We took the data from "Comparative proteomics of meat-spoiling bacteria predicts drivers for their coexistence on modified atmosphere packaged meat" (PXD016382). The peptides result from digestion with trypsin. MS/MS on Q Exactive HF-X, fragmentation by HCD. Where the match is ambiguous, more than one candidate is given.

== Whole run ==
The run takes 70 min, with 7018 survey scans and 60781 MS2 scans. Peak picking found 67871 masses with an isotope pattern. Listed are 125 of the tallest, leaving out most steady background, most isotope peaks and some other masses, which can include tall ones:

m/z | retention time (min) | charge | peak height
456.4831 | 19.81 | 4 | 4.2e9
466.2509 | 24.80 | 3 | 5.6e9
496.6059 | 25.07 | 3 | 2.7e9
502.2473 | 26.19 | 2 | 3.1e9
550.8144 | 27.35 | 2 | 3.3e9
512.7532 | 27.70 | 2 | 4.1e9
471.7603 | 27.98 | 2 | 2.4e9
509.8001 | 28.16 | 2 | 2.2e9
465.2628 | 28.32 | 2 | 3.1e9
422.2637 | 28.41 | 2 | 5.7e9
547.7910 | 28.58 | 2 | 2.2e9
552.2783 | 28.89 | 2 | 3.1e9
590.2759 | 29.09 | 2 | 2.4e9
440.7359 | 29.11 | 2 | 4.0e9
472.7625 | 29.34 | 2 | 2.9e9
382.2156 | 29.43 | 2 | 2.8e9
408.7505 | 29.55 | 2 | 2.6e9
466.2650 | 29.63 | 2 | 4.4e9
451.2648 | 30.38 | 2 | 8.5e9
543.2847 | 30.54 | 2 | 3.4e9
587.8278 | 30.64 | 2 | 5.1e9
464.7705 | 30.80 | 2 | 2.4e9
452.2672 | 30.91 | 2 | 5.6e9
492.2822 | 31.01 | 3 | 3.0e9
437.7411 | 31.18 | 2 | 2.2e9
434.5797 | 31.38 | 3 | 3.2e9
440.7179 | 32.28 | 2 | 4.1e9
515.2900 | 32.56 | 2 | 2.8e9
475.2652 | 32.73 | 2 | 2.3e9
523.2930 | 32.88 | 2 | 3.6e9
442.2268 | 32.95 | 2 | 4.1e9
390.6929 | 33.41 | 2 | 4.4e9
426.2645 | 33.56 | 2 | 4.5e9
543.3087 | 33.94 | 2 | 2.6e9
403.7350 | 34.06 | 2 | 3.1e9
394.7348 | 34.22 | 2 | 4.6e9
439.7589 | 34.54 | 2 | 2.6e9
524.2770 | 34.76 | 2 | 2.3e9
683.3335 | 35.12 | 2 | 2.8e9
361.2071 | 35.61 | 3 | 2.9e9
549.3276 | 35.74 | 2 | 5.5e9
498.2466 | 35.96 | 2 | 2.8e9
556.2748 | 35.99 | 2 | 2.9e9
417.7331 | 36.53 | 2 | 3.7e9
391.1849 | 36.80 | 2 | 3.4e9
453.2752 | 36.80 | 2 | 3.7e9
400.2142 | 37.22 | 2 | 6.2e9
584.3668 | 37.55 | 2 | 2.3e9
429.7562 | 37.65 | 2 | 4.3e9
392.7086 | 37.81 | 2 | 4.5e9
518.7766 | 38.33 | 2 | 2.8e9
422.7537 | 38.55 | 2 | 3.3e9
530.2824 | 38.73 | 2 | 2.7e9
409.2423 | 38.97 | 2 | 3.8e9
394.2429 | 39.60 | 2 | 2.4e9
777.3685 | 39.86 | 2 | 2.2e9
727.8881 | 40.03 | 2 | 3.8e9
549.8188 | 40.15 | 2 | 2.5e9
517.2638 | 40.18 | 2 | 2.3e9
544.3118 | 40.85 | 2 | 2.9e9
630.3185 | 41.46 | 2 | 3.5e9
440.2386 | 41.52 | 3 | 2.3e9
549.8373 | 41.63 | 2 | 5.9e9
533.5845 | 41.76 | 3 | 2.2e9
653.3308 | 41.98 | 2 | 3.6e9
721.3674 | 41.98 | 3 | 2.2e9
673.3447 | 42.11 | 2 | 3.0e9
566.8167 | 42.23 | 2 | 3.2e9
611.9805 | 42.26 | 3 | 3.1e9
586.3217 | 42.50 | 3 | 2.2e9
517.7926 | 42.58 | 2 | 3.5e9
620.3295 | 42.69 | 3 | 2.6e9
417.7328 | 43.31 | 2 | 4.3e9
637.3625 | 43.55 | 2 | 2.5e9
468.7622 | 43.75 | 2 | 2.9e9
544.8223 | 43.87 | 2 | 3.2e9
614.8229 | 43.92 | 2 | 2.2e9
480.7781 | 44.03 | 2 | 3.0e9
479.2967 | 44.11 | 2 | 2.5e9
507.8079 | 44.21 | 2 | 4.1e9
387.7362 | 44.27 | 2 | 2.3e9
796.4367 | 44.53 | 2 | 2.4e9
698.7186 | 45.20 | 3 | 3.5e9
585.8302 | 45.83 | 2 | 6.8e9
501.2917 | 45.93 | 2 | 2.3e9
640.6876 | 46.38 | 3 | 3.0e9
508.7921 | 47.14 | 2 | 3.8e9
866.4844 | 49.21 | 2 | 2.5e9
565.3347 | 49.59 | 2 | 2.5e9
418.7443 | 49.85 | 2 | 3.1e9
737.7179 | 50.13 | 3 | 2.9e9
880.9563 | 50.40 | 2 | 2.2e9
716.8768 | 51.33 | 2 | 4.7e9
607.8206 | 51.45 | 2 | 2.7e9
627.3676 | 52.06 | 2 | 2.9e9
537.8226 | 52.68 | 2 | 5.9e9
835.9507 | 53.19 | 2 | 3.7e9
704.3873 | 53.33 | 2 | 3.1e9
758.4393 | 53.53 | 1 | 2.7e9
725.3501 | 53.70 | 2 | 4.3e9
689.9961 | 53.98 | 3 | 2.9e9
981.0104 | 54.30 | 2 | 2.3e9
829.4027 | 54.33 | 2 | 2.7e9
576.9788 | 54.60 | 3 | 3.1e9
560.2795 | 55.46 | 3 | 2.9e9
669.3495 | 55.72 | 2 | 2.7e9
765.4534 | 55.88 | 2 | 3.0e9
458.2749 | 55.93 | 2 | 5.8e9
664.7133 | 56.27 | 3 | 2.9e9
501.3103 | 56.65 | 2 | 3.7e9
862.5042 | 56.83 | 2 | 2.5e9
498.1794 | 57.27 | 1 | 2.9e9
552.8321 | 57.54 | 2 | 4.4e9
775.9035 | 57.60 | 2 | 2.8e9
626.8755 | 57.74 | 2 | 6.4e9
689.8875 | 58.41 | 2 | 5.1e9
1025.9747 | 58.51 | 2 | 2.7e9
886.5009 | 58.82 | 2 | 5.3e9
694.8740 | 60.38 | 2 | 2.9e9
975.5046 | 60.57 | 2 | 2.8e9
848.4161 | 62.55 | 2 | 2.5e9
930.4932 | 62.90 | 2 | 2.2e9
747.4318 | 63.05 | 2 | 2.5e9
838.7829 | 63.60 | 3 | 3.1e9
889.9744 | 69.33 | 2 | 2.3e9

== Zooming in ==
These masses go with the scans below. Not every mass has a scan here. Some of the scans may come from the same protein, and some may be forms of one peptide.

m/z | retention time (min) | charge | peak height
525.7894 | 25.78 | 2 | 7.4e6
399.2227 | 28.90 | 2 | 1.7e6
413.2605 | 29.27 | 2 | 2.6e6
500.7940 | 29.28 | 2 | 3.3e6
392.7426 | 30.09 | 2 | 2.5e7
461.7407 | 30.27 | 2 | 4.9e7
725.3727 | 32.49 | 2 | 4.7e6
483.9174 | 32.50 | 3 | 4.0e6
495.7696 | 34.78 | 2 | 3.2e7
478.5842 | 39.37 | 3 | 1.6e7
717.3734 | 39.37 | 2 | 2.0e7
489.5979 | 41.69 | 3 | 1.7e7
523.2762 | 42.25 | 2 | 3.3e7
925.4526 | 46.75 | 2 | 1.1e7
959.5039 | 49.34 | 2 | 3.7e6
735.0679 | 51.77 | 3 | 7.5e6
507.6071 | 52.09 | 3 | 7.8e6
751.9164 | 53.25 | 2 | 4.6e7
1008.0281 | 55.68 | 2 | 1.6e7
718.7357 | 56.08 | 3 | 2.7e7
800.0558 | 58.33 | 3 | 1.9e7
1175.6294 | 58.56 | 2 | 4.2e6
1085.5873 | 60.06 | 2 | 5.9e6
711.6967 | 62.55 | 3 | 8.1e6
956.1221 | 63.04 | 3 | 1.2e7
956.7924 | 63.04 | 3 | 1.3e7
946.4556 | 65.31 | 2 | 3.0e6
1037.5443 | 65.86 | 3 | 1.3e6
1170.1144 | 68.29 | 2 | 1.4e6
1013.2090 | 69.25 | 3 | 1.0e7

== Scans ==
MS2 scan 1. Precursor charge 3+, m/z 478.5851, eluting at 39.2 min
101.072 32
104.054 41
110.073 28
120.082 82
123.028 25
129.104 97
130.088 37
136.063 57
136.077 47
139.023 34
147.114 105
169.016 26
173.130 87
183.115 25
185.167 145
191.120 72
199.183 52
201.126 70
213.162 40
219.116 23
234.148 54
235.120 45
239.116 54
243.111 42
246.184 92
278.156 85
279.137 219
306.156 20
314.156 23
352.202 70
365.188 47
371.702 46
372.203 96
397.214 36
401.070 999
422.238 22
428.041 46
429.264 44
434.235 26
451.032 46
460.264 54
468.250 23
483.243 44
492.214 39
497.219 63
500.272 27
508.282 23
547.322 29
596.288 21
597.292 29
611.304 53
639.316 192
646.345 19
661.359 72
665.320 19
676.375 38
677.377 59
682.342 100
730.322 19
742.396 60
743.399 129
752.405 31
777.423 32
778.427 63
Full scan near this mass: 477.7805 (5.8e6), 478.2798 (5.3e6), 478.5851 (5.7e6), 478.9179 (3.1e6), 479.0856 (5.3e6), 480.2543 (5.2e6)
Peak labels: 147.11 (y1 +K), 234.15 (y2 +S), 397.21 (y3 +Y), 468.25 (y4 +A), 639.32 (y6 +GN), 752.41 (y7 +I), 239.12 (b2 +TH), 352.20 (b3 +L), 483.24 (b4 +M), 611.30 (b5 +Q), 306.16 (b5^2), 682.34 (b6 +A), 129.10 (y1-H2O), 130.09 (y1-NH3), 665.32 (b6-NH3), 777.42 (b7-H2O), 243.11 (internal GNA), 101.07 (Imm-Q), 104.05 (Imm-M), 110.07 (Imm-H), 136.08 (Imm-Y)
First choice: THLMQAIGNAYSK (confidence 0.99)
From: Chromosomal replication initiator protein DnaA (dnaA, A0AB35FZ27)

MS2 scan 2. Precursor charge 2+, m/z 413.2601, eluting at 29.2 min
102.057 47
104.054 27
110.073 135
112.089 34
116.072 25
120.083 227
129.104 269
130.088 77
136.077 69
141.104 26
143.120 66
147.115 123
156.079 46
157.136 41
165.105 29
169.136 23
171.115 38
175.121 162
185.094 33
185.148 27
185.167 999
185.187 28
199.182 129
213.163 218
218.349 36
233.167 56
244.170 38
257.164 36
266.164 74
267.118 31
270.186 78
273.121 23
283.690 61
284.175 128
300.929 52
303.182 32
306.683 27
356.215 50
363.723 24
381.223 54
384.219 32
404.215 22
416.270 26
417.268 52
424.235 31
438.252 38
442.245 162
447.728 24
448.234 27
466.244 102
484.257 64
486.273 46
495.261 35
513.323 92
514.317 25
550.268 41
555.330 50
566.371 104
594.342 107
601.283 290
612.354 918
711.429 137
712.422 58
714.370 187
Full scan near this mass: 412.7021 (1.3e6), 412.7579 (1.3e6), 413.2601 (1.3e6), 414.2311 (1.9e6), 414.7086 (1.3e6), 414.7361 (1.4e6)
Peak labels: 147.12 (y1 +K), 284.18 (y2 +H), 442.25 (y4 +GT), 555.33 (y5 +I), 612.35 (y6 +G), 306.68 (y6^2), 711.43 (y7 +V), 356.22 (y7^2), 213.16 (b2 +LV), 270.19 (b3 +G), 129.10 (y1-H2O), 130.09 (y1-NH3), 266.16 (y2-H2O), 424.24 (y4-H2O), 594.34 (y6-H2O), 185.17 (a2), 143.12 (internal GI-CO), 171.12 (internal GI), 110.07 (Imm-H)
First choice: LVGIGTHK with an M+1 precursor (confidence 0.99)
From: ABC transporter ATP-binding protein (KII88_01765, A0AB35FXC8)

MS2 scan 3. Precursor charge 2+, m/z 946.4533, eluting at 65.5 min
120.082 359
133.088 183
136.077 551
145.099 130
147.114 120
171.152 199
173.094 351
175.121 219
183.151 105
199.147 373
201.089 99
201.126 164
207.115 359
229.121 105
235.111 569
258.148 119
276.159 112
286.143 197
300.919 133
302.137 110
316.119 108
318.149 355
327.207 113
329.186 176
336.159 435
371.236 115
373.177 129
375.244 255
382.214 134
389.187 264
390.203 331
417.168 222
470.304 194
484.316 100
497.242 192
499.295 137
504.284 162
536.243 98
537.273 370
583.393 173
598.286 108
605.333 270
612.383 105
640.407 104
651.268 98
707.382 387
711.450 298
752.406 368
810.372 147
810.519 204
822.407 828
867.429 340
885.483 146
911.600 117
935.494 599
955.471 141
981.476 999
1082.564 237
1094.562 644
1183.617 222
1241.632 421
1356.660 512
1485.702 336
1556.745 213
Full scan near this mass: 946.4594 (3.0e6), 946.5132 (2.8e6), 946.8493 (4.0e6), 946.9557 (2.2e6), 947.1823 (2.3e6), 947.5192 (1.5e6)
Peak labels: 175.12 (y1 +R), 375.24 (y3 +SL), 504.28 (y4 +E), 605.33 (y5 +T), 752.41 (y6 +F), 867.43 (y7 +D), 981.48 (y8 +N), 1094.56 (y9 +L), 1241.63 (y10 +F), 1356.66 (y11 +D), 1485.70 (y12 +E), 1556.75 (y13 +A), 235.11 (b2 +YA), 336.16 (b3 +T), 536.24 (b5 +AE), 651.27 (b6 +D), 318.15 (b3-H2O), 389.19 (b4-H2O), 207.12 (a2), 145.10 (internal AT-CO), 173.09 (internal AT), 201.09 (internal AE), 201.13 (internal SL), 302.14 (internal TAE), 316.12 (internal AED), 373.18 (internal ATAE), 417.17 (internal TAED), 120.08 (Imm-F), 136.08 (Imm-Y)
First choice: YATAEDFLNDFTESLR (confidence 0.99)
From: Chromosomal replication initiator protein DnaA (dnaA, A0AB35FZ27)

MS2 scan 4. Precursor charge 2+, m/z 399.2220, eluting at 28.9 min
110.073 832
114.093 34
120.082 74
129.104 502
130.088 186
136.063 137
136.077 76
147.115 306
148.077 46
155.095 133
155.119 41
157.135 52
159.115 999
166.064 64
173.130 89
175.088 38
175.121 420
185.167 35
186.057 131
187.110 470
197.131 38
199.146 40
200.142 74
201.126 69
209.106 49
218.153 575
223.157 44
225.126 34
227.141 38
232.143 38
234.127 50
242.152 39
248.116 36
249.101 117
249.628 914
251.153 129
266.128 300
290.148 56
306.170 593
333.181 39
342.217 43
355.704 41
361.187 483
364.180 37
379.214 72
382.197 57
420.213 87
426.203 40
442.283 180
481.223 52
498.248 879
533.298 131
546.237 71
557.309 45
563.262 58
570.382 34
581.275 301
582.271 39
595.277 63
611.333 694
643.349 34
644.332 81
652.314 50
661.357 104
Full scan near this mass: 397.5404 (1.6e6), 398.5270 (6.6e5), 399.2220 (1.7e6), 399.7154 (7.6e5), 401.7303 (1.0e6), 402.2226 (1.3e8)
Peak labels: 175.12 (y1 +R), 290.15 (y2 +D), 361.19 (y3 +A), 498.25 (y4 +H), 249.63 (y4^2), 611.33 (y5 +I), 306.17 (y5^2), 355.70 (y6^2 +V), 187.11 (b2 +SV), 481.22 (y4-NH3), 159.12 (a2), 209.11 (internal HA), 223.16 (internal IH-CO), 251.15 (internal IH), 110.07 (Imm-H)
First choice: SVIHADR (confidence 0.99)
From: ABC transporter ATP-binding protein (KII88_01765, A0AB35FXC8)

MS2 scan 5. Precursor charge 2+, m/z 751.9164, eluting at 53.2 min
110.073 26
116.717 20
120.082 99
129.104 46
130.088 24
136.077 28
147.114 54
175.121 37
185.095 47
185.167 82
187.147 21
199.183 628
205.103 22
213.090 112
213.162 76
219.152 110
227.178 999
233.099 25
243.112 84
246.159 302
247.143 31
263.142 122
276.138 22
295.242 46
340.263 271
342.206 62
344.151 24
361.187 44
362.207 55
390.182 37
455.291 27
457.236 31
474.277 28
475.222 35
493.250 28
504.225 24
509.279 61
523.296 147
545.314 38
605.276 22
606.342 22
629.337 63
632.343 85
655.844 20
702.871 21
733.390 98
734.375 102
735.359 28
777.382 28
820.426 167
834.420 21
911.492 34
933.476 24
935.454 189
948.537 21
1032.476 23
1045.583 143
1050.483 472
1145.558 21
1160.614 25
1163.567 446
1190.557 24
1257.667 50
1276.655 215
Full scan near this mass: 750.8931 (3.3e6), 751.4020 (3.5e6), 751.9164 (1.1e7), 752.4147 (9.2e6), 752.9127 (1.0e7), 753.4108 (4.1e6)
Peak labels: 175.12 (y1 +R), 246.16 (y2 +A), 361.19 (y3 +D), 474.28 (y4 +L), 545.31 (y5 +A), 632.34 (y6 +S), 733.39 (y7 +T), 820.43 (y8 +S), 935.45 (y9 +D), 1050.48 (y10 +D), 1163.57 (y11 +L), 1276.66 (y12 +I), 227.18 (b2 +IL), 340.26 (b3 +I), 1257.67 (b12), 1032.48 (y10-H2O), 1145.56 (y11-H2O), 199.18 (a2), 342.21 (internal ILD), 344.15 (internal LDD), 455.29 (internal LILD), 457.24 (internal ILDD)
First choice: ILILDDSTSALDAR (confidence 0.99)
From: ABC transporter ATP-binding protein (KII88_01765, A0AB35FXC8)

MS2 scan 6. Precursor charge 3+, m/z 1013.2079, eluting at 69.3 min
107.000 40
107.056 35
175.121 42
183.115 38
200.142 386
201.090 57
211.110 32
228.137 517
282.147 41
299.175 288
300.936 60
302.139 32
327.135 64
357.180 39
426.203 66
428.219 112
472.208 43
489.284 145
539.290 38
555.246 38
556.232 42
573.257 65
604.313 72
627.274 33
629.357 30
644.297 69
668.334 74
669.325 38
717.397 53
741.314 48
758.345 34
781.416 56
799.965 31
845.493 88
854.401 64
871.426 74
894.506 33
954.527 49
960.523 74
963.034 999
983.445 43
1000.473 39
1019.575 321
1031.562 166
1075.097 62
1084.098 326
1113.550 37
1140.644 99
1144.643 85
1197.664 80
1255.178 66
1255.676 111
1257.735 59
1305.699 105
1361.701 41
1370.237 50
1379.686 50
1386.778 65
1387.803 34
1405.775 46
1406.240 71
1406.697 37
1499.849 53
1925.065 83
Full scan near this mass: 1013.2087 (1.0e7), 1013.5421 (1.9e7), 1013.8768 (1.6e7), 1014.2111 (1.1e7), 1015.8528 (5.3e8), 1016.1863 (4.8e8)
Peak labels: 175.12 (y1 +R), 489.28 (y4 +SNI), 604.31 (y5 +D), 717.40 (y6 +I), 845.49 (y7 +K), 960.52 (y8 +D), 1031.56 (y9 +A), 1144.64 (y10 +I), 1257.74 (y11 +L), 1386.78 (y12 +E), 1499.85 (y13 +L), 799.97 (y14^2 +V), 1925.07 (y17 +PND), 963.03 (y17^2), 1019.58 (y18^2 +I), 1084.10 (y19^2 +E), 1140.64 (y20^2 +L), 1197.66 (y21^2 +N), 1255.18 (y22^2 +D), 1305.70 (y23^2 +T), 1370.24 (y24^2 +E), 228.14 (b2 +NL), 299.18 (b3 +A), 428.22 (b4 +E), 644.30 (b6 +TD), 758.35 (b7 +N), 871.43 (b8 +L), 1000.47 (b9 +E), 1113.55 (b10 +I), 954.53 (y17-NH3^2), 1075.10 (y19-H2O^2), 1361.70 (y24-NH3^2), 211.11 (b2-NH3), 282.15 (b3-NH3), 627.27 (b6-NH3), 741.31 (b7-NH3), 854.40 (b8-NH3), 983.45 (b9-NH3), 200.14 (a2), 201.09 (internal AE), 302.14 (internal AET), 327.14 (internal PND), 357.18 (internal NLE), 426.20 (internal PNDV), 472.21 (internal DNLE), 539.29 (internal PNDVL), 668.33 (internal PNDVLE), 1255.68 (y22^2 M+1)
First choice: NLAETDNLEIPNDVLELIADKIDSNIR (confidence 0.99)
From: Chromosomal replication initiator protein DnaA (dnaA, A0AB35FZ27)

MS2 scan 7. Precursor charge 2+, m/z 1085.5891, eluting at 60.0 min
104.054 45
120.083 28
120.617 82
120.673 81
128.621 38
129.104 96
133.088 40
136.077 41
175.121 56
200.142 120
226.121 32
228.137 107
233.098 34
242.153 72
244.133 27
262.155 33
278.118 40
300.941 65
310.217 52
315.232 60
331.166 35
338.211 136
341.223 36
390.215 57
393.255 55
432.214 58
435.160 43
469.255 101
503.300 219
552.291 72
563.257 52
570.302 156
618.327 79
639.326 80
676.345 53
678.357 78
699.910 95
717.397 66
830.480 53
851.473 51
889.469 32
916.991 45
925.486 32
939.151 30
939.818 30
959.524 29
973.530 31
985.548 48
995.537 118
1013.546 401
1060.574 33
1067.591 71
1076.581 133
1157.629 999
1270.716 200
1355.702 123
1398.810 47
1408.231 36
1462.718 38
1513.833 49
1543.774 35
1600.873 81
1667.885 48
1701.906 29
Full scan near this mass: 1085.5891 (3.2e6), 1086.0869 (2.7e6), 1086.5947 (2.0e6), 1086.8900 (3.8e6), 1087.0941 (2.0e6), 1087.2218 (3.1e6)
Peak labels: 175.12 (y1 +R), 262.16 (y2 +S), 390.22 (y3 +Q), 503.30 (y4 +L), 618.33 (y5 +D), 717.40 (y6 +V), 830.48 (y7 +I), 959.52 (y8 +E), 1060.57 (y9 +T), 1157.63 (y10 +P), 1270.72 (y11 +L), 1398.81 (y12 +K), 699.91 (y12^2), 1513.83 (y13 +D), 1600.87 (y14 +S), 916.99 (y16^2 +MT), 973.53 (y17^2 +I), 338.21 (b3 +(-17.03)-QII), 469.26 (b4 +M), 570.30 (b5 +T), 1013.55 (b9), 1667.89 (b15), 552.29 (b5-H2O), 639.33 (b6-H2O), 995.54 (b9-H2O), 310.22 (a3), 985.55 (a9), 1076.58 (precursor-H2O^2), 233.10 (internal MT), 242.15 (internal LQ), 244.13 (internal DK), 331.17 (internal SDK), 432.21 (internal TSDK), 435.16 (internal MTSD), 104.05 (Imm-M)
First choice: (-17.03)-QIIMTSDKLPTEIVDLQSR (confidence 0.99)
From: Chromosomal replication initiator protein DnaA (dnaA, A0AB35FZ27)

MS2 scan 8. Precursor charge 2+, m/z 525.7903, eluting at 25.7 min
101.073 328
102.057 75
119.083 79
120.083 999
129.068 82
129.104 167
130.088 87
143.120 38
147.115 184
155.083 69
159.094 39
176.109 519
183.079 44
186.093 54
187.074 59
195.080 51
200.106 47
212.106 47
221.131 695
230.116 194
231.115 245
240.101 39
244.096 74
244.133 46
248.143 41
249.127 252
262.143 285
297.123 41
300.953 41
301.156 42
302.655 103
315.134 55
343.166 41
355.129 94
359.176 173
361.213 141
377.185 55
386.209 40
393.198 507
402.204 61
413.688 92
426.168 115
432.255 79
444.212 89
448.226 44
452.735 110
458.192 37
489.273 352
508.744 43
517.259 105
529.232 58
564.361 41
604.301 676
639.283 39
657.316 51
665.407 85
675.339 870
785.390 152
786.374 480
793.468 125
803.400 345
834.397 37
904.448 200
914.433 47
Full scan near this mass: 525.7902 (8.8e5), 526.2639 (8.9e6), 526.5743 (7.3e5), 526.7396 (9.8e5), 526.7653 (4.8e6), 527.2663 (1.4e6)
Peak labels: 147.12 (y1 +K), 564.36 (y5), 665.41 (y6 +T), 793.47 (y8 +GA), 129.07 (b2 +AG), 315.13 (b4 +EG), 452.74 (b10^2), 129.10 (y1-H2O), 130.09 (y1-NH3), 240.10 (b3-H2O), 297.12 (b4-H2O), 101.07 (a2), 230.12 (a3), 244.10 (internal GEG), 244.13 (internal ATA), 301.16 (internal GATA), 102.06 (Imm-E), 120.08 (Imm-F)
First choice: AGEGATAAFKK (confidence 0.99)
From: Chromosomal replication initiator protein DnaA (dnaA, A0AB35FZ27)

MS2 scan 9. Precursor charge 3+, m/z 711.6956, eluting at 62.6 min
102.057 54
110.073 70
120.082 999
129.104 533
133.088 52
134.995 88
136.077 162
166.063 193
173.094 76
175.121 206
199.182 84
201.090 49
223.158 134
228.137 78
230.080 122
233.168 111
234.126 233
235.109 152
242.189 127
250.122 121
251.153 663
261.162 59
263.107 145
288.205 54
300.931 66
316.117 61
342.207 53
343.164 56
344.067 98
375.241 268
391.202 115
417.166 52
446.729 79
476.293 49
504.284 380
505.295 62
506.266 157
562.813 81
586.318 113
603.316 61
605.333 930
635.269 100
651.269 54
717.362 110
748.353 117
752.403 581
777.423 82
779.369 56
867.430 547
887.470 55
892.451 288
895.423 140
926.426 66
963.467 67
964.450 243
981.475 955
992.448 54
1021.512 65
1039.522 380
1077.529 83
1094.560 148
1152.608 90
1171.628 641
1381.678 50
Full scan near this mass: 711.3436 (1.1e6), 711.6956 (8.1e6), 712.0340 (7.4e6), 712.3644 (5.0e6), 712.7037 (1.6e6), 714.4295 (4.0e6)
Compared with scan 3, this peptide measures about 241.17 Da heavier. The peaks in common include scan 3's y1, y3, y4, y5, y6, y7, y8 and y9. Moved by the same mass: that scan's b2 to 476.29 (b4 here), b5 to 777.42 (b7 here), b6 to 892.45 (b8 here).
Peak labels: 175.12 (y1 +R), 288.21 (y2 +L), 375.24 (y3 +S), 504.28 (y4 +E), 605.33 (y5 +T), 752.40 (y6 +F), 867.43 (y7 +D), 981.48 (y8 +N), 1094.56 (y9 +L), 242.19 (b2 +IK), 476.29 (b4 +YA), 777.42 (b7 +TAE), 892.45 (b8 +D), 446.73 (b8^2), 1039.52 (b9 +F), 1152.61 (b10 +L), 1381.68 (b12 +ND), 963.47 (y8-H2O), 964.45 (y8-NH3), 1077.53 (y9-NH3), 1021.51 (b9-H2O), 173.09 (internal AT), 201.09 (internal AE), 228.14 (internal LN), 230.08 (internal ND), 233.17 (internal FL-CO), 235.11 (internal YA), 261.16 (internal FL), 263.11 (internal DF), 316.12 (internal AED), 343.16 (internal LND), 417.17 (internal TAED), 102.06 (Imm-E), 120.08 (Imm-F), 136.08 (Imm-Y)
First choice: IKYATAEDFLNDFTESLR (confidence 0.98)
From: Chromosomal replication initiator protein DnaA (dnaA, A0AB35FZ27)

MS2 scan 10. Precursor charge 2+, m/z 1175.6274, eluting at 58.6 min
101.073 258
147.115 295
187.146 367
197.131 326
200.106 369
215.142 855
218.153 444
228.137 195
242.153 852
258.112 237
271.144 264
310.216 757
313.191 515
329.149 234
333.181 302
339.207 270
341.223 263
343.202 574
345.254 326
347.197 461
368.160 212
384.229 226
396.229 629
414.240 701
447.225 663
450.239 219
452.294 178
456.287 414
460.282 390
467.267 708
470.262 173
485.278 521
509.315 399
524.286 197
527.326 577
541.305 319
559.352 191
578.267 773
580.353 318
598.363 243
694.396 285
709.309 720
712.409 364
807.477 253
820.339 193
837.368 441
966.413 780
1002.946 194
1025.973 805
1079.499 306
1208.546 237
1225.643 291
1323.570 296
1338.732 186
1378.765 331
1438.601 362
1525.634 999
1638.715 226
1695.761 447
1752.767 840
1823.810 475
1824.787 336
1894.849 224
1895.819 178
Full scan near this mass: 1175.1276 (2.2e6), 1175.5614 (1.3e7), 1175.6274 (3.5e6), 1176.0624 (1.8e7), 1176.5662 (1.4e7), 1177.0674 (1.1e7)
Peak labels: 147.12 (y1 +K), 347.20 (y3 +AE), 460.28 (y4 +I), 559.35 (y5 +V), 807.48 (y7 +TF), 1225.64 (y11), 1338.73 (y12 +L), 341.22 (b3 +LVQ), 470.26 (b4 +E), 541.31 (b5 +A), 101.07 (Imm-Q)
First choice: LVQEALNNELSETTTFVIAEK with an M+1 precursor (confidence 0.75); alternatively LVQEALN(+0.98)NELSETTTFVIAEK (confidence 0.05); alternatively LVQEALNN(+0.98)ELSETTTFVIAEK (confidence 0.05)
From: ABC transporter ATP-binding protein (KII88_01765, A0AB35FXC8)

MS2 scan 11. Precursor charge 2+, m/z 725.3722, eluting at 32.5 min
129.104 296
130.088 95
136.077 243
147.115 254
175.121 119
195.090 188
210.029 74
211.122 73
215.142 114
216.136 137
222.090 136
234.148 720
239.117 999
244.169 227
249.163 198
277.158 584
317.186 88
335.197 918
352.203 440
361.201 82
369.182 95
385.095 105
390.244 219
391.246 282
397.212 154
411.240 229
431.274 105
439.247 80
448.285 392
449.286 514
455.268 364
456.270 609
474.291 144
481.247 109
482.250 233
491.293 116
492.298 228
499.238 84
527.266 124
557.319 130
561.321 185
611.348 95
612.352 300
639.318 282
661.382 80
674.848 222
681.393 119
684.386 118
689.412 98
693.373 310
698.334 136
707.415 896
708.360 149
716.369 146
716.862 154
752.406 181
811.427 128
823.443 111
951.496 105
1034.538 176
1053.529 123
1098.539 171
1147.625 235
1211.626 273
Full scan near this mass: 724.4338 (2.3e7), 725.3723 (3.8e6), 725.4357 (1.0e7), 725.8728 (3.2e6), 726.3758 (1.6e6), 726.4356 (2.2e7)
Against scan 1, this peptide measures about 16.00 Da heavier. Shared peaks include that scan's b2, b3, y1, y2, y3, y6 and y7. Shifted by that mass: scan 1's b4 to 499.24, b6 to 698.33.
Peak labels: 147.12 (y1 +K), 234.15 (y2 +S), 397.21 (y3 +Y), 639.32 (y6 +GNA), 752.41 (y7 +I), 823.44 (y8 +A), 951.50 (y9 +Q), 1098.54 (y10 +M(+15.99)), 1211.63 (y11 +L), 674.85 (y12^2 +H), 239.12 (b2 +TH), 352.20 (b3 +L), 499.24 (b4 +M(+15.99)), 698.33 (b6 +QA), 811.43 (b7 +I), 1053.53 (b10 +GNA), 527.27 (b10^2), 129.10 (y1-H2O), 130.09 (y1-NH3), 216.14 (y2-H2O), 1034.54 (y10-CH4SO), 1147.63 (y11-CH4SO), 211.12 (a2), 693.37 (precursor-CH4SO^2), 716.37 (precursor-H2O^2), 716.86 (precursor-NH3^2), 136.08 (Imm-Y)
First choice: THLM(+15.99)QAIGNAYSK (confidence 0.99)
From: Chromosomal replication initiator protein DnaA (dnaA, A0AB35FZ27)

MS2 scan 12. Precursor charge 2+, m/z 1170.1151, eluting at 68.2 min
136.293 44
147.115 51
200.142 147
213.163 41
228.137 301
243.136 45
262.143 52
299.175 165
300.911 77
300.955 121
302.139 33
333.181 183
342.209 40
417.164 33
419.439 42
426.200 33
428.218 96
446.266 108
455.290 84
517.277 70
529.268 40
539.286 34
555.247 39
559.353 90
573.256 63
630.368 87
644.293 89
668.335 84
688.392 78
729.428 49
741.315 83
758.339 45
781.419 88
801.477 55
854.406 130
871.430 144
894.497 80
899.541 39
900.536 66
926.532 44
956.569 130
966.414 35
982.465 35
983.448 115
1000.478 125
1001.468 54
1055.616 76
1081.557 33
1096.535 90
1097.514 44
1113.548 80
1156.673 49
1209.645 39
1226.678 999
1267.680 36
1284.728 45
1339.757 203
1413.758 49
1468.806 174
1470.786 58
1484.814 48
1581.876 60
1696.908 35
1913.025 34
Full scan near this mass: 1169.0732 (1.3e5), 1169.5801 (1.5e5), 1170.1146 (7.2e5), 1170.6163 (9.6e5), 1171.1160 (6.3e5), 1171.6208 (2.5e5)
Relative to scan 6, the neutral mass is about 698.39 Da lighter. Shared peaks include that scan's b2, b3, b4, b6, b7, b8, b9 and b10. Moved by the same mass: scan 6's y8 to 262.14 (y2 here), y9 to 333.18 (y3 here), y10 to 446.27 (y4 here), y11 to 559.35 (y5 here), y12 to 688.39 (y6 here).
Peak labels: 147.12 (y1 +K), 262.14 (y2 +D), 333.18 (y3 +A), 446.27 (y4 +I), 559.35 (y5 +L), 688.39 (y6 +E), 801.48 (y7 +L), 1226.68 (y11), 1339.76 (y12 +I), 1468.81 (y13 +E), 1581.88 (y14 +L), 228.14 (b2 +NL), 299.18 (b3 +A), 428.22 (b4 +E), 529.27 (b5 +T), 644.29 (b6 +D), 758.34 (b7 +N), 871.43 (b8 +L), 1000.48 (b9 +E), 1113.55 (b10 +I), 1209.65 (y11-NH3), 741.32 (b7-NH3), 854.41 (b8-NH3), 982.47 (b9-H2O), 983.45 (b9-NH3), 1096.54 (b10-NH3), 200.14 (a2), 243.14 (internal LE), 302.14 (internal AET), 342.21 (internal VLE), 417.16 (internal AETD), 426.20 (internal PNDV), 539.29 (internal PNDVL), 668.34 (internal PNDVLE)
First choice: NLAETDNLEIPNDVLELIADK (confidence 0.99)
From: Chromosomal replication initiator protein DnaA (dnaA, A0AB35FZ27)
Probable co-eluting peptide: VIIEVTEAAEQTVGGIVLANNAK (2+, m/z 1170.16): 213.16 (b2), 455.29 (b4), 517.28 (y5), 630.37 (y6), 729.43 (y7), 899.54 (y9), 926.53 (b9), 956.57 (y10), 1484.81 (y15)

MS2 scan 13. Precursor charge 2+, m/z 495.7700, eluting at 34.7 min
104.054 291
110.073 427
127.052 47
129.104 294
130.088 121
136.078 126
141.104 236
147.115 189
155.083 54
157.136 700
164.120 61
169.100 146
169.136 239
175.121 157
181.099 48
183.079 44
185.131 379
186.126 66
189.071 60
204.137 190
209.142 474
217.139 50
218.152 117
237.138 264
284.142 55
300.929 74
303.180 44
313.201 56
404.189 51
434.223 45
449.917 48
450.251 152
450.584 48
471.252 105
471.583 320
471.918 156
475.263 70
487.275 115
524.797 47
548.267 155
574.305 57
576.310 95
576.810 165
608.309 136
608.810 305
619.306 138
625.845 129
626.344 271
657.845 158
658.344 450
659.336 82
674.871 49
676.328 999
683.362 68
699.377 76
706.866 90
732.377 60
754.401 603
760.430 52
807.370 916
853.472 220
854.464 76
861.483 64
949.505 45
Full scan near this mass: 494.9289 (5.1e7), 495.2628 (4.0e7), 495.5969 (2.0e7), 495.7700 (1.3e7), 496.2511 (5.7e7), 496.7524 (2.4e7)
Peak labels: 175.12 (y1 +R), 683.36 (y5), 754.40 (y6 +A), 853.47 (y7 +V), 237.14 (b2 +HV), 209.14 (a2), 104.05 (Imm-M), 110.07 (Imm-H), 136.08 (Imm-Y)
First choice: HVAMYLTR (confidence 0.98)
From: Chromosomal replication initiator protein DnaA (dnaA, A0AB35FZ27)

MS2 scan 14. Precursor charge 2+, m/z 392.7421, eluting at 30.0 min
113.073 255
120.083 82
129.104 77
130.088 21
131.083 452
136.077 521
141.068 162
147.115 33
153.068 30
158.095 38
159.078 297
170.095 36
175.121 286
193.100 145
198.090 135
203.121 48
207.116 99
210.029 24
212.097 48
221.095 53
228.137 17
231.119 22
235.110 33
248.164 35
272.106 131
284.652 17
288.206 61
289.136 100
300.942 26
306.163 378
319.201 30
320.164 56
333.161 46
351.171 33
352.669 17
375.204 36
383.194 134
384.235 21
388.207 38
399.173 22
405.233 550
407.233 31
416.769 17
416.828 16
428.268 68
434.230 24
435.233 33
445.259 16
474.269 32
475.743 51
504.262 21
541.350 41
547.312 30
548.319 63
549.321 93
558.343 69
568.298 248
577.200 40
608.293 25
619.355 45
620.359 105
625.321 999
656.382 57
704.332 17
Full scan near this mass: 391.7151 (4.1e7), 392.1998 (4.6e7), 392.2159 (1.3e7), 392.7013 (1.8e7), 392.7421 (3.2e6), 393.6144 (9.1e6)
Peak labels: 175.12 (y1 +R), 428.27 (y4 +VT(-18.01)A), 541.35 (y5 +L), 656.38 (y6 +D), 158.10 (y1-NH3)
First choice: KDLVT(-18.01)AR (confidence 0.40)
From: Chromosomal replication initiator protein DnaA (dnaA, A0AB35FZ27), if the peptide is right

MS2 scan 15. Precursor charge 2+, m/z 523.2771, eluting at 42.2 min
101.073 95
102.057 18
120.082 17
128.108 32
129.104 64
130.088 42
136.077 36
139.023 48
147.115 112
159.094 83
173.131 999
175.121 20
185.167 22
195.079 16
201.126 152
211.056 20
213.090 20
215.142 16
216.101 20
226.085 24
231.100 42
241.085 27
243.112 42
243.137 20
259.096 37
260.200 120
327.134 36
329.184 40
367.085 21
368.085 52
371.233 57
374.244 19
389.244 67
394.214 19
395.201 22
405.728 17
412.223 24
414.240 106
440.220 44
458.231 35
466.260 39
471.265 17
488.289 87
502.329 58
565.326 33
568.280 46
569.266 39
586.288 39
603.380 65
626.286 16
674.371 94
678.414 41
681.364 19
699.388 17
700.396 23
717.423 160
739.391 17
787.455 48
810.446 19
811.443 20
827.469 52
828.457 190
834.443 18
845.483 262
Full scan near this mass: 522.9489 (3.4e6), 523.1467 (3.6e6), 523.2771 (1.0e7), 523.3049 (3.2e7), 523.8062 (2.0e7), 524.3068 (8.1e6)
Peak labels: 147.12 (y1 +K), 374.24 (y3 +QV), 488.29 (y4 +N), 674.37 (y5 +W), 787.46 (y6 +L), 259.10 (b2 +EE), 129.10 (y1-H2O), 130.09 (y1-NH3), 471.27 (y4-NH3), 241.09 (b2-H2O), 102.06 (a1), 231.10 (a2), 101.07 (Imm-Q), 159.09 (Imm-W)
First choice: EELWNQVK (confidence 0.99)
From: Chromosomal replication initiator protein DnaA (dnaA, A0AB35FZ27)
Probable co-eluting peptide: SIQNTLEIK (2+, m/z 523.30): 201.13 (b2), 260.20 (y2), 329.18 (b3), 389.24 (y3), 502.33 (y4), 603.38 (y5), 717.42 (y6), 845.48 (y7)

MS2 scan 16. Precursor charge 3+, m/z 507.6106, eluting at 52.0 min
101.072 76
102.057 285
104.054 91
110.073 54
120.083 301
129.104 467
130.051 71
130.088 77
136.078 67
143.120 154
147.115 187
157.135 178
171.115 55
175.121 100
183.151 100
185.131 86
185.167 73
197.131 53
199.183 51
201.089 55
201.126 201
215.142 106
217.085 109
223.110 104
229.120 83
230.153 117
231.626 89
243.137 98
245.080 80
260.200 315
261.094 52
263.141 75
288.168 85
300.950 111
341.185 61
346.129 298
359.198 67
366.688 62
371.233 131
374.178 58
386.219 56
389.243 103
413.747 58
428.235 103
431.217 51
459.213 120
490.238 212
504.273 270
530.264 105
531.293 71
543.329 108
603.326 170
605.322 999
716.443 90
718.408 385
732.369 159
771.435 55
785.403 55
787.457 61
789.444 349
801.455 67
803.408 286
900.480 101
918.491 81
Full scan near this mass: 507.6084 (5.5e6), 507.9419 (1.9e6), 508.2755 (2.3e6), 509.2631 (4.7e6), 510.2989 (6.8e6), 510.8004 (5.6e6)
Peak labels: 147.12 (y1 +K), 260.20 (y2 +I), 389.24 (y3 +E), 504.27 (y4 +D), 605.32 (y5 +T), 718.41 (y6 +L), 789.44 (y7 +A), 918.49 (y8 +E), 230.15 (b2 +TK), 359.20 (b3 +E), 490.24 (b4 +M), 603.33 (b5 +L), 732.37 (b6 +E), 366.69 (b6^2), 803.41 (b7 +A), 129.10 (y1-H2O), 130.09 (y1-NH3), 371.23 (y3-H2O), 771.44 (y7-H2O), 386.22 (y7-H2O^2), 900.48 (y8-H2O), 341.19 (b3-H2O), 785.40 (b7-H2O), 157.14 (internal AL-CO), 185.13 (internal AL), 197.13 (internal LT-H2O), 201.09 (internal EA), 215.14 (internal LT), 217.09 (internal TD), 243.14 (internal LE), 245.08 (internal DE), 261.09 (internal EM), 346.13 (internal TDE), 374.18 (internal EML), 459.21 (internal LTDE), 102.06 (Imm-E), 104.05 (Imm-M)
First choice: TKEMLEALTDEIK (confidence 0.90)
From: Chromosomal replication initiator protein DnaA (dnaA, A0AB35FZ27)

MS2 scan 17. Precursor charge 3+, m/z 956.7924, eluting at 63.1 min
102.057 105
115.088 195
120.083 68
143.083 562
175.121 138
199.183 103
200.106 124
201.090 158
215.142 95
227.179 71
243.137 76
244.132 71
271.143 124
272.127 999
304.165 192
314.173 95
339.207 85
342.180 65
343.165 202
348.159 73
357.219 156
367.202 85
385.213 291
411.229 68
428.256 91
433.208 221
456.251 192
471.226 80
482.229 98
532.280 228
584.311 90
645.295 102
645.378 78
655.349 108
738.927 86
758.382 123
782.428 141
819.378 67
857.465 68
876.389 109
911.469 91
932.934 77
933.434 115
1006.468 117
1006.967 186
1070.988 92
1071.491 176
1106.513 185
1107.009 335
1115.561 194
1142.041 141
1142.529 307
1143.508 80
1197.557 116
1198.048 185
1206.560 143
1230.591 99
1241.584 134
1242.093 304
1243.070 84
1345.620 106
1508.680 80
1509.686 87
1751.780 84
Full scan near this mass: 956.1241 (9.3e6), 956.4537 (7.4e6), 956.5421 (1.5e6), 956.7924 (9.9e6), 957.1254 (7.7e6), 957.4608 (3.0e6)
Peak labels: 175.12 (y1 +R), 304.17 (y2 +E), 433.21 (y3 +E), 532.28 (y4 +V), 782.43 (y6 +HL), 911.47 (y7 +E), 1115.56 (y9 +GF), 1345.62 (y11 +DD), 1508.68 (y12 +Y), 876.39 (y14^2 +DQ), 932.93 (y15^2 +I), 1006.47 (y16^2 +F), 1070.99 (y17^2 +E), 1106.51 (y18^2 +A), 1241.58 (y21^2 +AQA), 143.08 (b2 +AA), 272.13 (b3 +E), 385.21 (b4 +I), 456.25 (b5 +A), 584.31 (b6 +Q), 655.35 (b7 +A), 367.20 (b4-H2O), 115.09 (a2), 244.13 (a3), 357.22 (a4), 428.26 (a5), 200.11 (internal AQ), 201.09 (internal AE), 215.14 (internal EI-CO), 243.14 (internal EI), 271.14 (internal AQA), 314.17 (internal AEI), 342.18 (internal AQAA), 348.16 (internal AEF), 102.06 (Imm-E), 120.08 (Imm-F), 933.43 (y15^2 M+1), 1006.97 (y16^2 M+1), 1071.49 (y17^2 M+1), 1107.01 (y18^2 M+1), 1242.09 (y21^2 M+1), 1509.69 (y12 M+1)
First choice: AAEIAQAAEFIDQYDDGFEHLVEER with an M+2 precursor (confidence 0.99)
From: ABC transporter ATP-binding protein (KII88_01765, A0AB35FXC8)

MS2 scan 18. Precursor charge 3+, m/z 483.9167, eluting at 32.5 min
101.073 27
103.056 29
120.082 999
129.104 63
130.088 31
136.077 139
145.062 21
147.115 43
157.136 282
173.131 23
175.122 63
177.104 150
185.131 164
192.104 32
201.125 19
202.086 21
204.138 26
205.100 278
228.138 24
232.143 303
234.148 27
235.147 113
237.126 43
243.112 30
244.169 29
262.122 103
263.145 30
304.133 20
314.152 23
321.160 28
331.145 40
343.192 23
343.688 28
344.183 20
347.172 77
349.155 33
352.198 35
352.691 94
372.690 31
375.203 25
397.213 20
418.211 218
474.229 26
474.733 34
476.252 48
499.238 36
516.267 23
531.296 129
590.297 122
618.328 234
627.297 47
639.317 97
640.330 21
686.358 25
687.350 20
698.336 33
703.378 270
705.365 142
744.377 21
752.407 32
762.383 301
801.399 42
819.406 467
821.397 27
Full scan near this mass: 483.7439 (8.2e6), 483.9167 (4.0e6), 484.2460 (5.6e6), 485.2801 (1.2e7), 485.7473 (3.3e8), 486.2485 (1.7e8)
Same neutral mass as scan 11, in a different charge state and at about the same time. The peaks in common include that scan's b3, b4, b6, y1, y2, y3, y6 and y7.
Peak labels: 147.12 (y1 +K), 234.15 (y2 +S), 397.21 (y3 +Y), 639.32 (y6 +GNA), 752.41 (y7 +I), 476.25 (y9^2 +QA), 352.20 (b3 +THL), 499.24 (b4 +M(+15.99)), 627.30 (b5 +Q), 314.15 (b5^2), 698.34 (b6 +A), 129.10 (y1-H2O), 130.09 (y1-NH3), 101.07 (Imm-Q), 136.08 (Imm-Y)
First choice: THLM(+15.99)QAIGNAYSK (confidence 0.90)
From: Chromosomal replication initiator protein DnaA (dnaA, A0AB35FZ27)

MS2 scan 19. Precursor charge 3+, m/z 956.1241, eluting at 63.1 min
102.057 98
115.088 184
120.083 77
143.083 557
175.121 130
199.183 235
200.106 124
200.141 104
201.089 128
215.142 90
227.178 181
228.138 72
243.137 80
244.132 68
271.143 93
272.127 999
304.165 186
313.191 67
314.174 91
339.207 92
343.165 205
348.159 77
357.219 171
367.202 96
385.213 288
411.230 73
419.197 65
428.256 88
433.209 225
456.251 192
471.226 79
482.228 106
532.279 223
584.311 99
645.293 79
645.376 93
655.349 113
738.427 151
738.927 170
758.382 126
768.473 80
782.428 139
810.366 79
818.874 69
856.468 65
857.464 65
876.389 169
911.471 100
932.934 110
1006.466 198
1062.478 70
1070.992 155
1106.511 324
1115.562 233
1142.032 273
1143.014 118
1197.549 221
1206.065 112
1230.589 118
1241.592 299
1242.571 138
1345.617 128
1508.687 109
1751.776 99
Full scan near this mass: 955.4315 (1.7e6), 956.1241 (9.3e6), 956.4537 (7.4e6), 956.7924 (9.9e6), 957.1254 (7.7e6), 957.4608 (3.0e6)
Peak labels: 175.12 (y1 +R), 304.17 (y2 +E), 433.21 (y3 +E), 532.28 (y4 +V), 782.43 (y6 +HL), 911.47 (y7 +E), 1115.56 (y9 +GF), 1230.59 (y10 +D), 1345.62 (y11 +D), 1508.69 (y12 +Y), 818.87 (y13^2 +Q), 876.39 (y14^2 +D), 932.93 (y15^2 +I), 1006.47 (y16^2 +F), 1070.99 (y17^2 +E), 1106.51 (y18^2 +A), 1142.03 (y19^2 +A), 1206.07 (y20^2 +Q), 143.08 (b2 +AA), 272.13 (b3 +E), 385.21 (b4 +I), 456.25 (b5 +A), 584.31 (b6 +Q), 655.35 (b7 +A), 810.37 (y13-NH3^2), 1062.48 (y17-NH3^2), 1197.55 (y20-NH3^2), 367.20 (b4-H2O), 115.09 (a2), 244.13 (a3), 357.22 (a4), 428.26 (a5), 200.11 (internal AQ), 201.09 (internal AE), 215.14 (internal EI-CO), 243.14 (internal EI), 271.14 (internal AQA), 313.19 (internal IAQ), 314.17 (internal AEI), 348.16 (internal AEF), 419.20 (internal AAEF), 102.06 (Imm-E), 120.08 (Imm-F)
First choice: AAEIAQAAEFIDQYDDGFEHLVEER (confidence 0.99)
From: ABC transporter ATP-binding protein (KII88_01765, A0AB35FXC8)

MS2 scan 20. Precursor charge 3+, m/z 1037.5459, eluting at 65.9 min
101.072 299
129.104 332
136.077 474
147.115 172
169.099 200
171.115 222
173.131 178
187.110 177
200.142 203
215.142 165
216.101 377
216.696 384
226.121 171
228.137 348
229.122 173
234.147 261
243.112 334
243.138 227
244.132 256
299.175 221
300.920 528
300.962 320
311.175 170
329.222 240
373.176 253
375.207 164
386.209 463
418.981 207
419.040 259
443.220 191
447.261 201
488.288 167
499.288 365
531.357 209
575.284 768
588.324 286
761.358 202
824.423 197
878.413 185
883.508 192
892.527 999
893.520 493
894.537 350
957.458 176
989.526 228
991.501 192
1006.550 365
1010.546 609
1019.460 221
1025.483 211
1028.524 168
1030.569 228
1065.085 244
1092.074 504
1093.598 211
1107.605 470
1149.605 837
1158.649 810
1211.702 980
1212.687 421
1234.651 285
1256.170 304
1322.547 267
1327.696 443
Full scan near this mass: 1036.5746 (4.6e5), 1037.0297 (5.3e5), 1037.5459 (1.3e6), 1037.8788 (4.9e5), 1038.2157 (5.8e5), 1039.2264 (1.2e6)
Peak labels: none
First choice: no peptide assigned

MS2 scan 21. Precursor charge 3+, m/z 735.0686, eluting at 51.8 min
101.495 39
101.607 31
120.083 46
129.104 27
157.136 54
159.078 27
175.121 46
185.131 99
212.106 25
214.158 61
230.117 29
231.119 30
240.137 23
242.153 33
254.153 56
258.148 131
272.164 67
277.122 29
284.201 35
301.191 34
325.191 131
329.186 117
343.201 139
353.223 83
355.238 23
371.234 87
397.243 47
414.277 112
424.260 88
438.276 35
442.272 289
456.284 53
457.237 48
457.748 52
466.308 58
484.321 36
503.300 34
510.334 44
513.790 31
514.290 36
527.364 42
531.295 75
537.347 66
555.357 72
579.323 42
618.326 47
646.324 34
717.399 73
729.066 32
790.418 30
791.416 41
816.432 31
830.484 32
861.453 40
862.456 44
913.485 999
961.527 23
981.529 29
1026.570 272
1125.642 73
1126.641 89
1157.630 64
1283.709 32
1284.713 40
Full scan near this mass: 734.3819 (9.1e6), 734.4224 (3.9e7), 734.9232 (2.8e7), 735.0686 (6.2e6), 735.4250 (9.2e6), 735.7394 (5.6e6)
Compared with scan 7, the neutral mass is about 33.02 Da heavier. The peaks in common include that scan's y1, y4, y5, y6, y7 and y10.
Peak labels: 175.12 (y1 +R), 503.30 (y4 +LQS), 618.33 (y5 +D), 717.40 (y6 +V), 830.48 (y7 +I), 1157.63 (y10 +PTE), 579.32 (y10^2), 981.53 (y17^2), 242.15 (b2 +QI), 355.24 (b3 +I), 438.28 (b4-CH4SO), 214.16 (a2), 729.07 (precursor-H2O^3)
First choice: QIIM(+15.99)TSDKLPTEIVDLQSR (confidence 0.90)
From: Chromosomal replication initiator protein DnaA (dnaA, A0AB35FZ27)
Probable co-eluting peptide: LASAVLPAVDNLER (2+, m/z 734.42): 185.13 (b2), 272.16 (b3), 343.20 (b4), 442.27 (b5), 531.30 (y4), 555.36 (b6), 646.32 (y5), 816.43 (y7), 913.49 (y8), 1026.57 (y9), 1125.64 (y10), 1283.71 (y12)

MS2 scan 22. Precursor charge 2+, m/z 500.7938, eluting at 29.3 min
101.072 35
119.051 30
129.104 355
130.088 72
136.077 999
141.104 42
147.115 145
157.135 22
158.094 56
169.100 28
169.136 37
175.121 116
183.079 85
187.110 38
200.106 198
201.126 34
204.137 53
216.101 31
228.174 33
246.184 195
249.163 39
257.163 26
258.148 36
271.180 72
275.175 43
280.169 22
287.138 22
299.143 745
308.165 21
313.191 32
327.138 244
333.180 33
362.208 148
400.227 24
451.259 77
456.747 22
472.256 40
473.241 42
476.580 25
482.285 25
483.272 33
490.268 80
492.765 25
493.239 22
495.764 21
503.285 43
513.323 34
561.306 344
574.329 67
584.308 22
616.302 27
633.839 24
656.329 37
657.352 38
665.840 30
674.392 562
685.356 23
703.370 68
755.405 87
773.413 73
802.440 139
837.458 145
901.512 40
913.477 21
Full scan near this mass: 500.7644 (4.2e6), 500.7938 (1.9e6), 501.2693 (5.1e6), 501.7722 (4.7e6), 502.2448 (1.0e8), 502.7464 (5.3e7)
Peak labels: none
First choice: no reliable match

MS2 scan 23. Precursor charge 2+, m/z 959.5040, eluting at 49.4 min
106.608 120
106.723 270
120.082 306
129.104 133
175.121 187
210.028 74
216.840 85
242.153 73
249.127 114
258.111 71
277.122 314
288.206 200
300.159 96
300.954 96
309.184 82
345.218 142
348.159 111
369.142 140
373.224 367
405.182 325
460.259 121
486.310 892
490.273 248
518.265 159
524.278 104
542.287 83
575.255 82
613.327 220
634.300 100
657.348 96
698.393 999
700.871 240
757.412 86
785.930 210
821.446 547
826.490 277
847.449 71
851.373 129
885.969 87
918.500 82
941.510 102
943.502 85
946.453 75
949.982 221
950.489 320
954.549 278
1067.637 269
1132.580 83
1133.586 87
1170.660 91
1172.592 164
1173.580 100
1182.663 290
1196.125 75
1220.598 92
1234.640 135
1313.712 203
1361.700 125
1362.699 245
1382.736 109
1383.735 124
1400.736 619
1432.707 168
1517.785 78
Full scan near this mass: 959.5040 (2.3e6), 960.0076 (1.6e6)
Peak labels: 175.12 (y1 +R), 373.22 (y3 +PT), 486.31 (y4 +L), 698.39 (y6 +PD), 826.49 (y7 +K), 954.55 (y8 +Q), 1067.64 (y9 +I), 1182.66 (y10 +D), 1313.71 (y11 +M), 1400.74 (y12 +S), 700.87 (y12^2), 757.41 (y13^2 +I), 785.93 (y14^2 +G), 821.45 (y15^2 +A), 885.97 (y16^2 +E), 277.12 (b2 +FE), 348.16 (b3 +A), 405.18 (b4 +G), 518.27 (b5 +I), 851.37 (b8 +SMD), 1432.71 (b13), 1382.74 (y12-H2O), 946.45 (b9-H2O), 249.13 (a2), 490.27 (a5), 950.49 (precursor-H2O^2), 242.15 (internal IQ), 258.11 (internal EAG), 524.28 (internal PDLPT), 120.08 (Imm-F), 1383.74 (y12-H2O M+1)
First choice: FEAGISMDIQKPDLPTR (confidence 0.99)
From: Chromosomal replication initiator protein DnaA (dnaA, A0AB35FZ27)

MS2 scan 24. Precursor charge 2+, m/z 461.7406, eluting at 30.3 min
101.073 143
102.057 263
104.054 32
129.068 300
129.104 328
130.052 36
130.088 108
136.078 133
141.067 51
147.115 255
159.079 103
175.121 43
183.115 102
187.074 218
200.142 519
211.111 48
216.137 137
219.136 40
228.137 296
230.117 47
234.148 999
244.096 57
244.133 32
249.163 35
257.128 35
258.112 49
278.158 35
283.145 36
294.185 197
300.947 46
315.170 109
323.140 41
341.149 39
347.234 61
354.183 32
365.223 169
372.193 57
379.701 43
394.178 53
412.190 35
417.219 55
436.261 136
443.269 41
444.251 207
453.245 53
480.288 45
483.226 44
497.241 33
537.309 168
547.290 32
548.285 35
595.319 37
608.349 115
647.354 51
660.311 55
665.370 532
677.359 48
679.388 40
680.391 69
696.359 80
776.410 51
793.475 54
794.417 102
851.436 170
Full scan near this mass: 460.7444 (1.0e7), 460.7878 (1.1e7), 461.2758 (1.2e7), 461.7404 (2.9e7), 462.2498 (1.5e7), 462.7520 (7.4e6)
Compared with scan 8, this peptide measures about 128.10 Da lighter. Recurring here: that scan's b2 and y1. Shifted by that mass: that scan's y5 to 436.26 (y4 here), y6 to 537.31 (y5 here), y8 to 665.37 (y7 here).
Peak labels: 147.12 (y1 +K), 294.19 (y2 +F), 365.22 (y3 +A), 436.26 (y4 +A), 537.31 (y5 +T), 608.35 (y6 +A), 665.37 (y7 +G), 794.42 (y8 +E), 851.44 (y9 +G), 129.07 (b2 +AG), 258.11 (b3 +E), 129.10 (y1-H2O), 130.09 (y1-NH3), 647.35 (y7-H2O), 776.41 (y8-H2O), 417.22 (y9-H2O^2), 101.07 (a2), 230.12 (a3), 244.10 (internal GEG), 244.13 (internal ATA), 315.17 (internal ATAA), 102.06 (Imm-E)
First choice: AGEGATAAFK (confidence 0.99)
From: Chromosomal replication initiator protein DnaA (dnaA, A0AB35FZ27)

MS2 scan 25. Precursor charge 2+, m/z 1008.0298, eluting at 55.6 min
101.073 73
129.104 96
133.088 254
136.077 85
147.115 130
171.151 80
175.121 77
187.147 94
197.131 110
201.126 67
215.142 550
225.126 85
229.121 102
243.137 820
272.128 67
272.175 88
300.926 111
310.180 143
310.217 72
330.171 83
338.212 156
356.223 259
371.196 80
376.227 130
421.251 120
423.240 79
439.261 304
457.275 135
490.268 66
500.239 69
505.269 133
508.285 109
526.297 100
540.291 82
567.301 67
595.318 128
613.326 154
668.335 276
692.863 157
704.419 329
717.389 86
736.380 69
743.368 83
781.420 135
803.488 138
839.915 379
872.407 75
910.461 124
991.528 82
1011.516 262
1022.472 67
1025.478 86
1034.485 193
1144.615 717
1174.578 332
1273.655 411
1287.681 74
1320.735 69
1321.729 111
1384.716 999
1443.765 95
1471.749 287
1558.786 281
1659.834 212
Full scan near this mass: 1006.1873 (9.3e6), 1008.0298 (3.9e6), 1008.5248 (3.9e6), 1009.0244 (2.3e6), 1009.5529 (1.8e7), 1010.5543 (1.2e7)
Peak labels: 147.12 (y1 +K), 376.23 (y3 +TQ), 505.27 (y4 +E), 668.34 (y5 +Y), 781.42 (y6 +I), 910.46 (y7 +E), 1011.52 (y8 +T), 1174.58 (y9 +Y), 1384.72 (y11 +PI), 692.86 (y11^2), 1471.75 (y12 +S), 736.38 (y12^2), 1558.79 (y13 +S), 1659.83 (y14 +T), 243.14 (b2 +EL), 356.22 (b3 +L), 457.28 (b4 +T), 129.10 (y1-H2O), 225.13 (b2-H2O), 338.21 (b3-H2O), 439.26 (b4-H2O), 526.30 (b5-H2O), 613.33 (b6-H2O), 215.14 (a2), 272.13 (internal SSP), 717.39 (internal PIYTEI), 101.07 (Imm-Q), 136.08 (Imm-Y)
First choice: ELLTSSPIYTEIYETQK (confidence 0.99)
From: ABC transporter ATP-binding protein (KII88_01765, A0AB35FXC8)

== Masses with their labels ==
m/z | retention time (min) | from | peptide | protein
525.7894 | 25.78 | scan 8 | AGEGATAAFKK | dnaA
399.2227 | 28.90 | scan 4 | SVIHADR | ABC transporter ATP-binding protein (A0AB35FXC8)
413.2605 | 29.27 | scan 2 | LVGIGTHK with an M+1 precursor | ABC transporter ATP-binding protein (A0AB35FXC8)
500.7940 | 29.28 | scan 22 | unknown | -
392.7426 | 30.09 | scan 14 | KDLVT(-18.01)AR (only a guess) | dnaA, if the peptide is right
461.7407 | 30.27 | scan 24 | AGEGATAAFK | dnaA
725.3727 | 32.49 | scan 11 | THLM(+15.99)QAIGNAYSK | dnaA
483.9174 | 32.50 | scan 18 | THLM(+15.99)QAIGNAYSK | dnaA
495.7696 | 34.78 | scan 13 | HVAMYLTR | dnaA
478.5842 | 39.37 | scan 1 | THLMQAIGNAYSK | dnaA
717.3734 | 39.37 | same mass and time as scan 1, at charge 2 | THLMQAIGNAYSK | dnaA
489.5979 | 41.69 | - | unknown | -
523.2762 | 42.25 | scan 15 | EELWNQVK | dnaA
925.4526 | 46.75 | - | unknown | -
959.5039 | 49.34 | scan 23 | FEAGISMDIQKPDLPTR | dnaA
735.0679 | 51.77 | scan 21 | QIIM(+15.99)TSDKLPTEIVDLQSR | dnaA
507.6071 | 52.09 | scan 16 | TKEMLEALTDEIK | dnaA
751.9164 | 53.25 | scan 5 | ILILDDSTSALDAR | ABC transporter ATP-binding protein (A0AB35FXC8)
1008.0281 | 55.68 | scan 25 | ELLTSSPIYTEIYETQK | ABC transporter ATP-binding protein (A0AB35FXC8)
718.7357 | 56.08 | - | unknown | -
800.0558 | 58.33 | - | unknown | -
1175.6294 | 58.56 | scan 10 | LVQEALNNELSETTTFVIAEK with an M+1 precursor (uncertain) | ABC transporter ATP-binding protein (A0AB35FXC8)
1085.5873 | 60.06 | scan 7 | (-17.03)-QIIMTSDKLPTEIVDLQSR | dnaA
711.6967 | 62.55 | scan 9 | IKYATAEDFLNDFTESLR | dnaA
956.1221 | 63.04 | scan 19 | AAEIAQAAEFIDQYDDGFEHLVEER | ABC transporter ATP-binding protein (A0AB35FXC8)
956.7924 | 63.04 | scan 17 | AAEIAQAAEFIDQYDDGFEHLVEER with an M+2 precursor | ABC transporter ATP-binding protein (A0AB35FXC8)
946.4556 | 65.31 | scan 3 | YATAEDFLNDFTESLR | dnaA
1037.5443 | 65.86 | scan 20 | unknown | -
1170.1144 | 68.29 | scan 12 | NLAETDNLEIPNDVLELIADK | dnaA
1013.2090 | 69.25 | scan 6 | NLAETDNLEIPNDVLELIADKIDSNIR | dnaA

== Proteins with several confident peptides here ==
- Scans 1, 3, 6, 7, 8, 9, 11, 12, 13, 15, 16, 18, 21, 23 and 24: 12 peptides of Chromosomal replication initiator protein DnaA (dnaA, A0AB35FZ27). These scans cover residues 8-15, 156-168, 175-203, 242-260, 265-281, 287-313, 387-394 and 433-445 of its 448 residues. Scan 14 may belong here too.
- Scans 2, 4, 5, 10, 17, 19 and 25: 6 peptides of ABC transporter ATP-binding protein (KII88_01765, A0AB35FXC8). These scans cover residues 440-464, 488-501, 505-525, 528-534 and 543-567 of its 572 residues.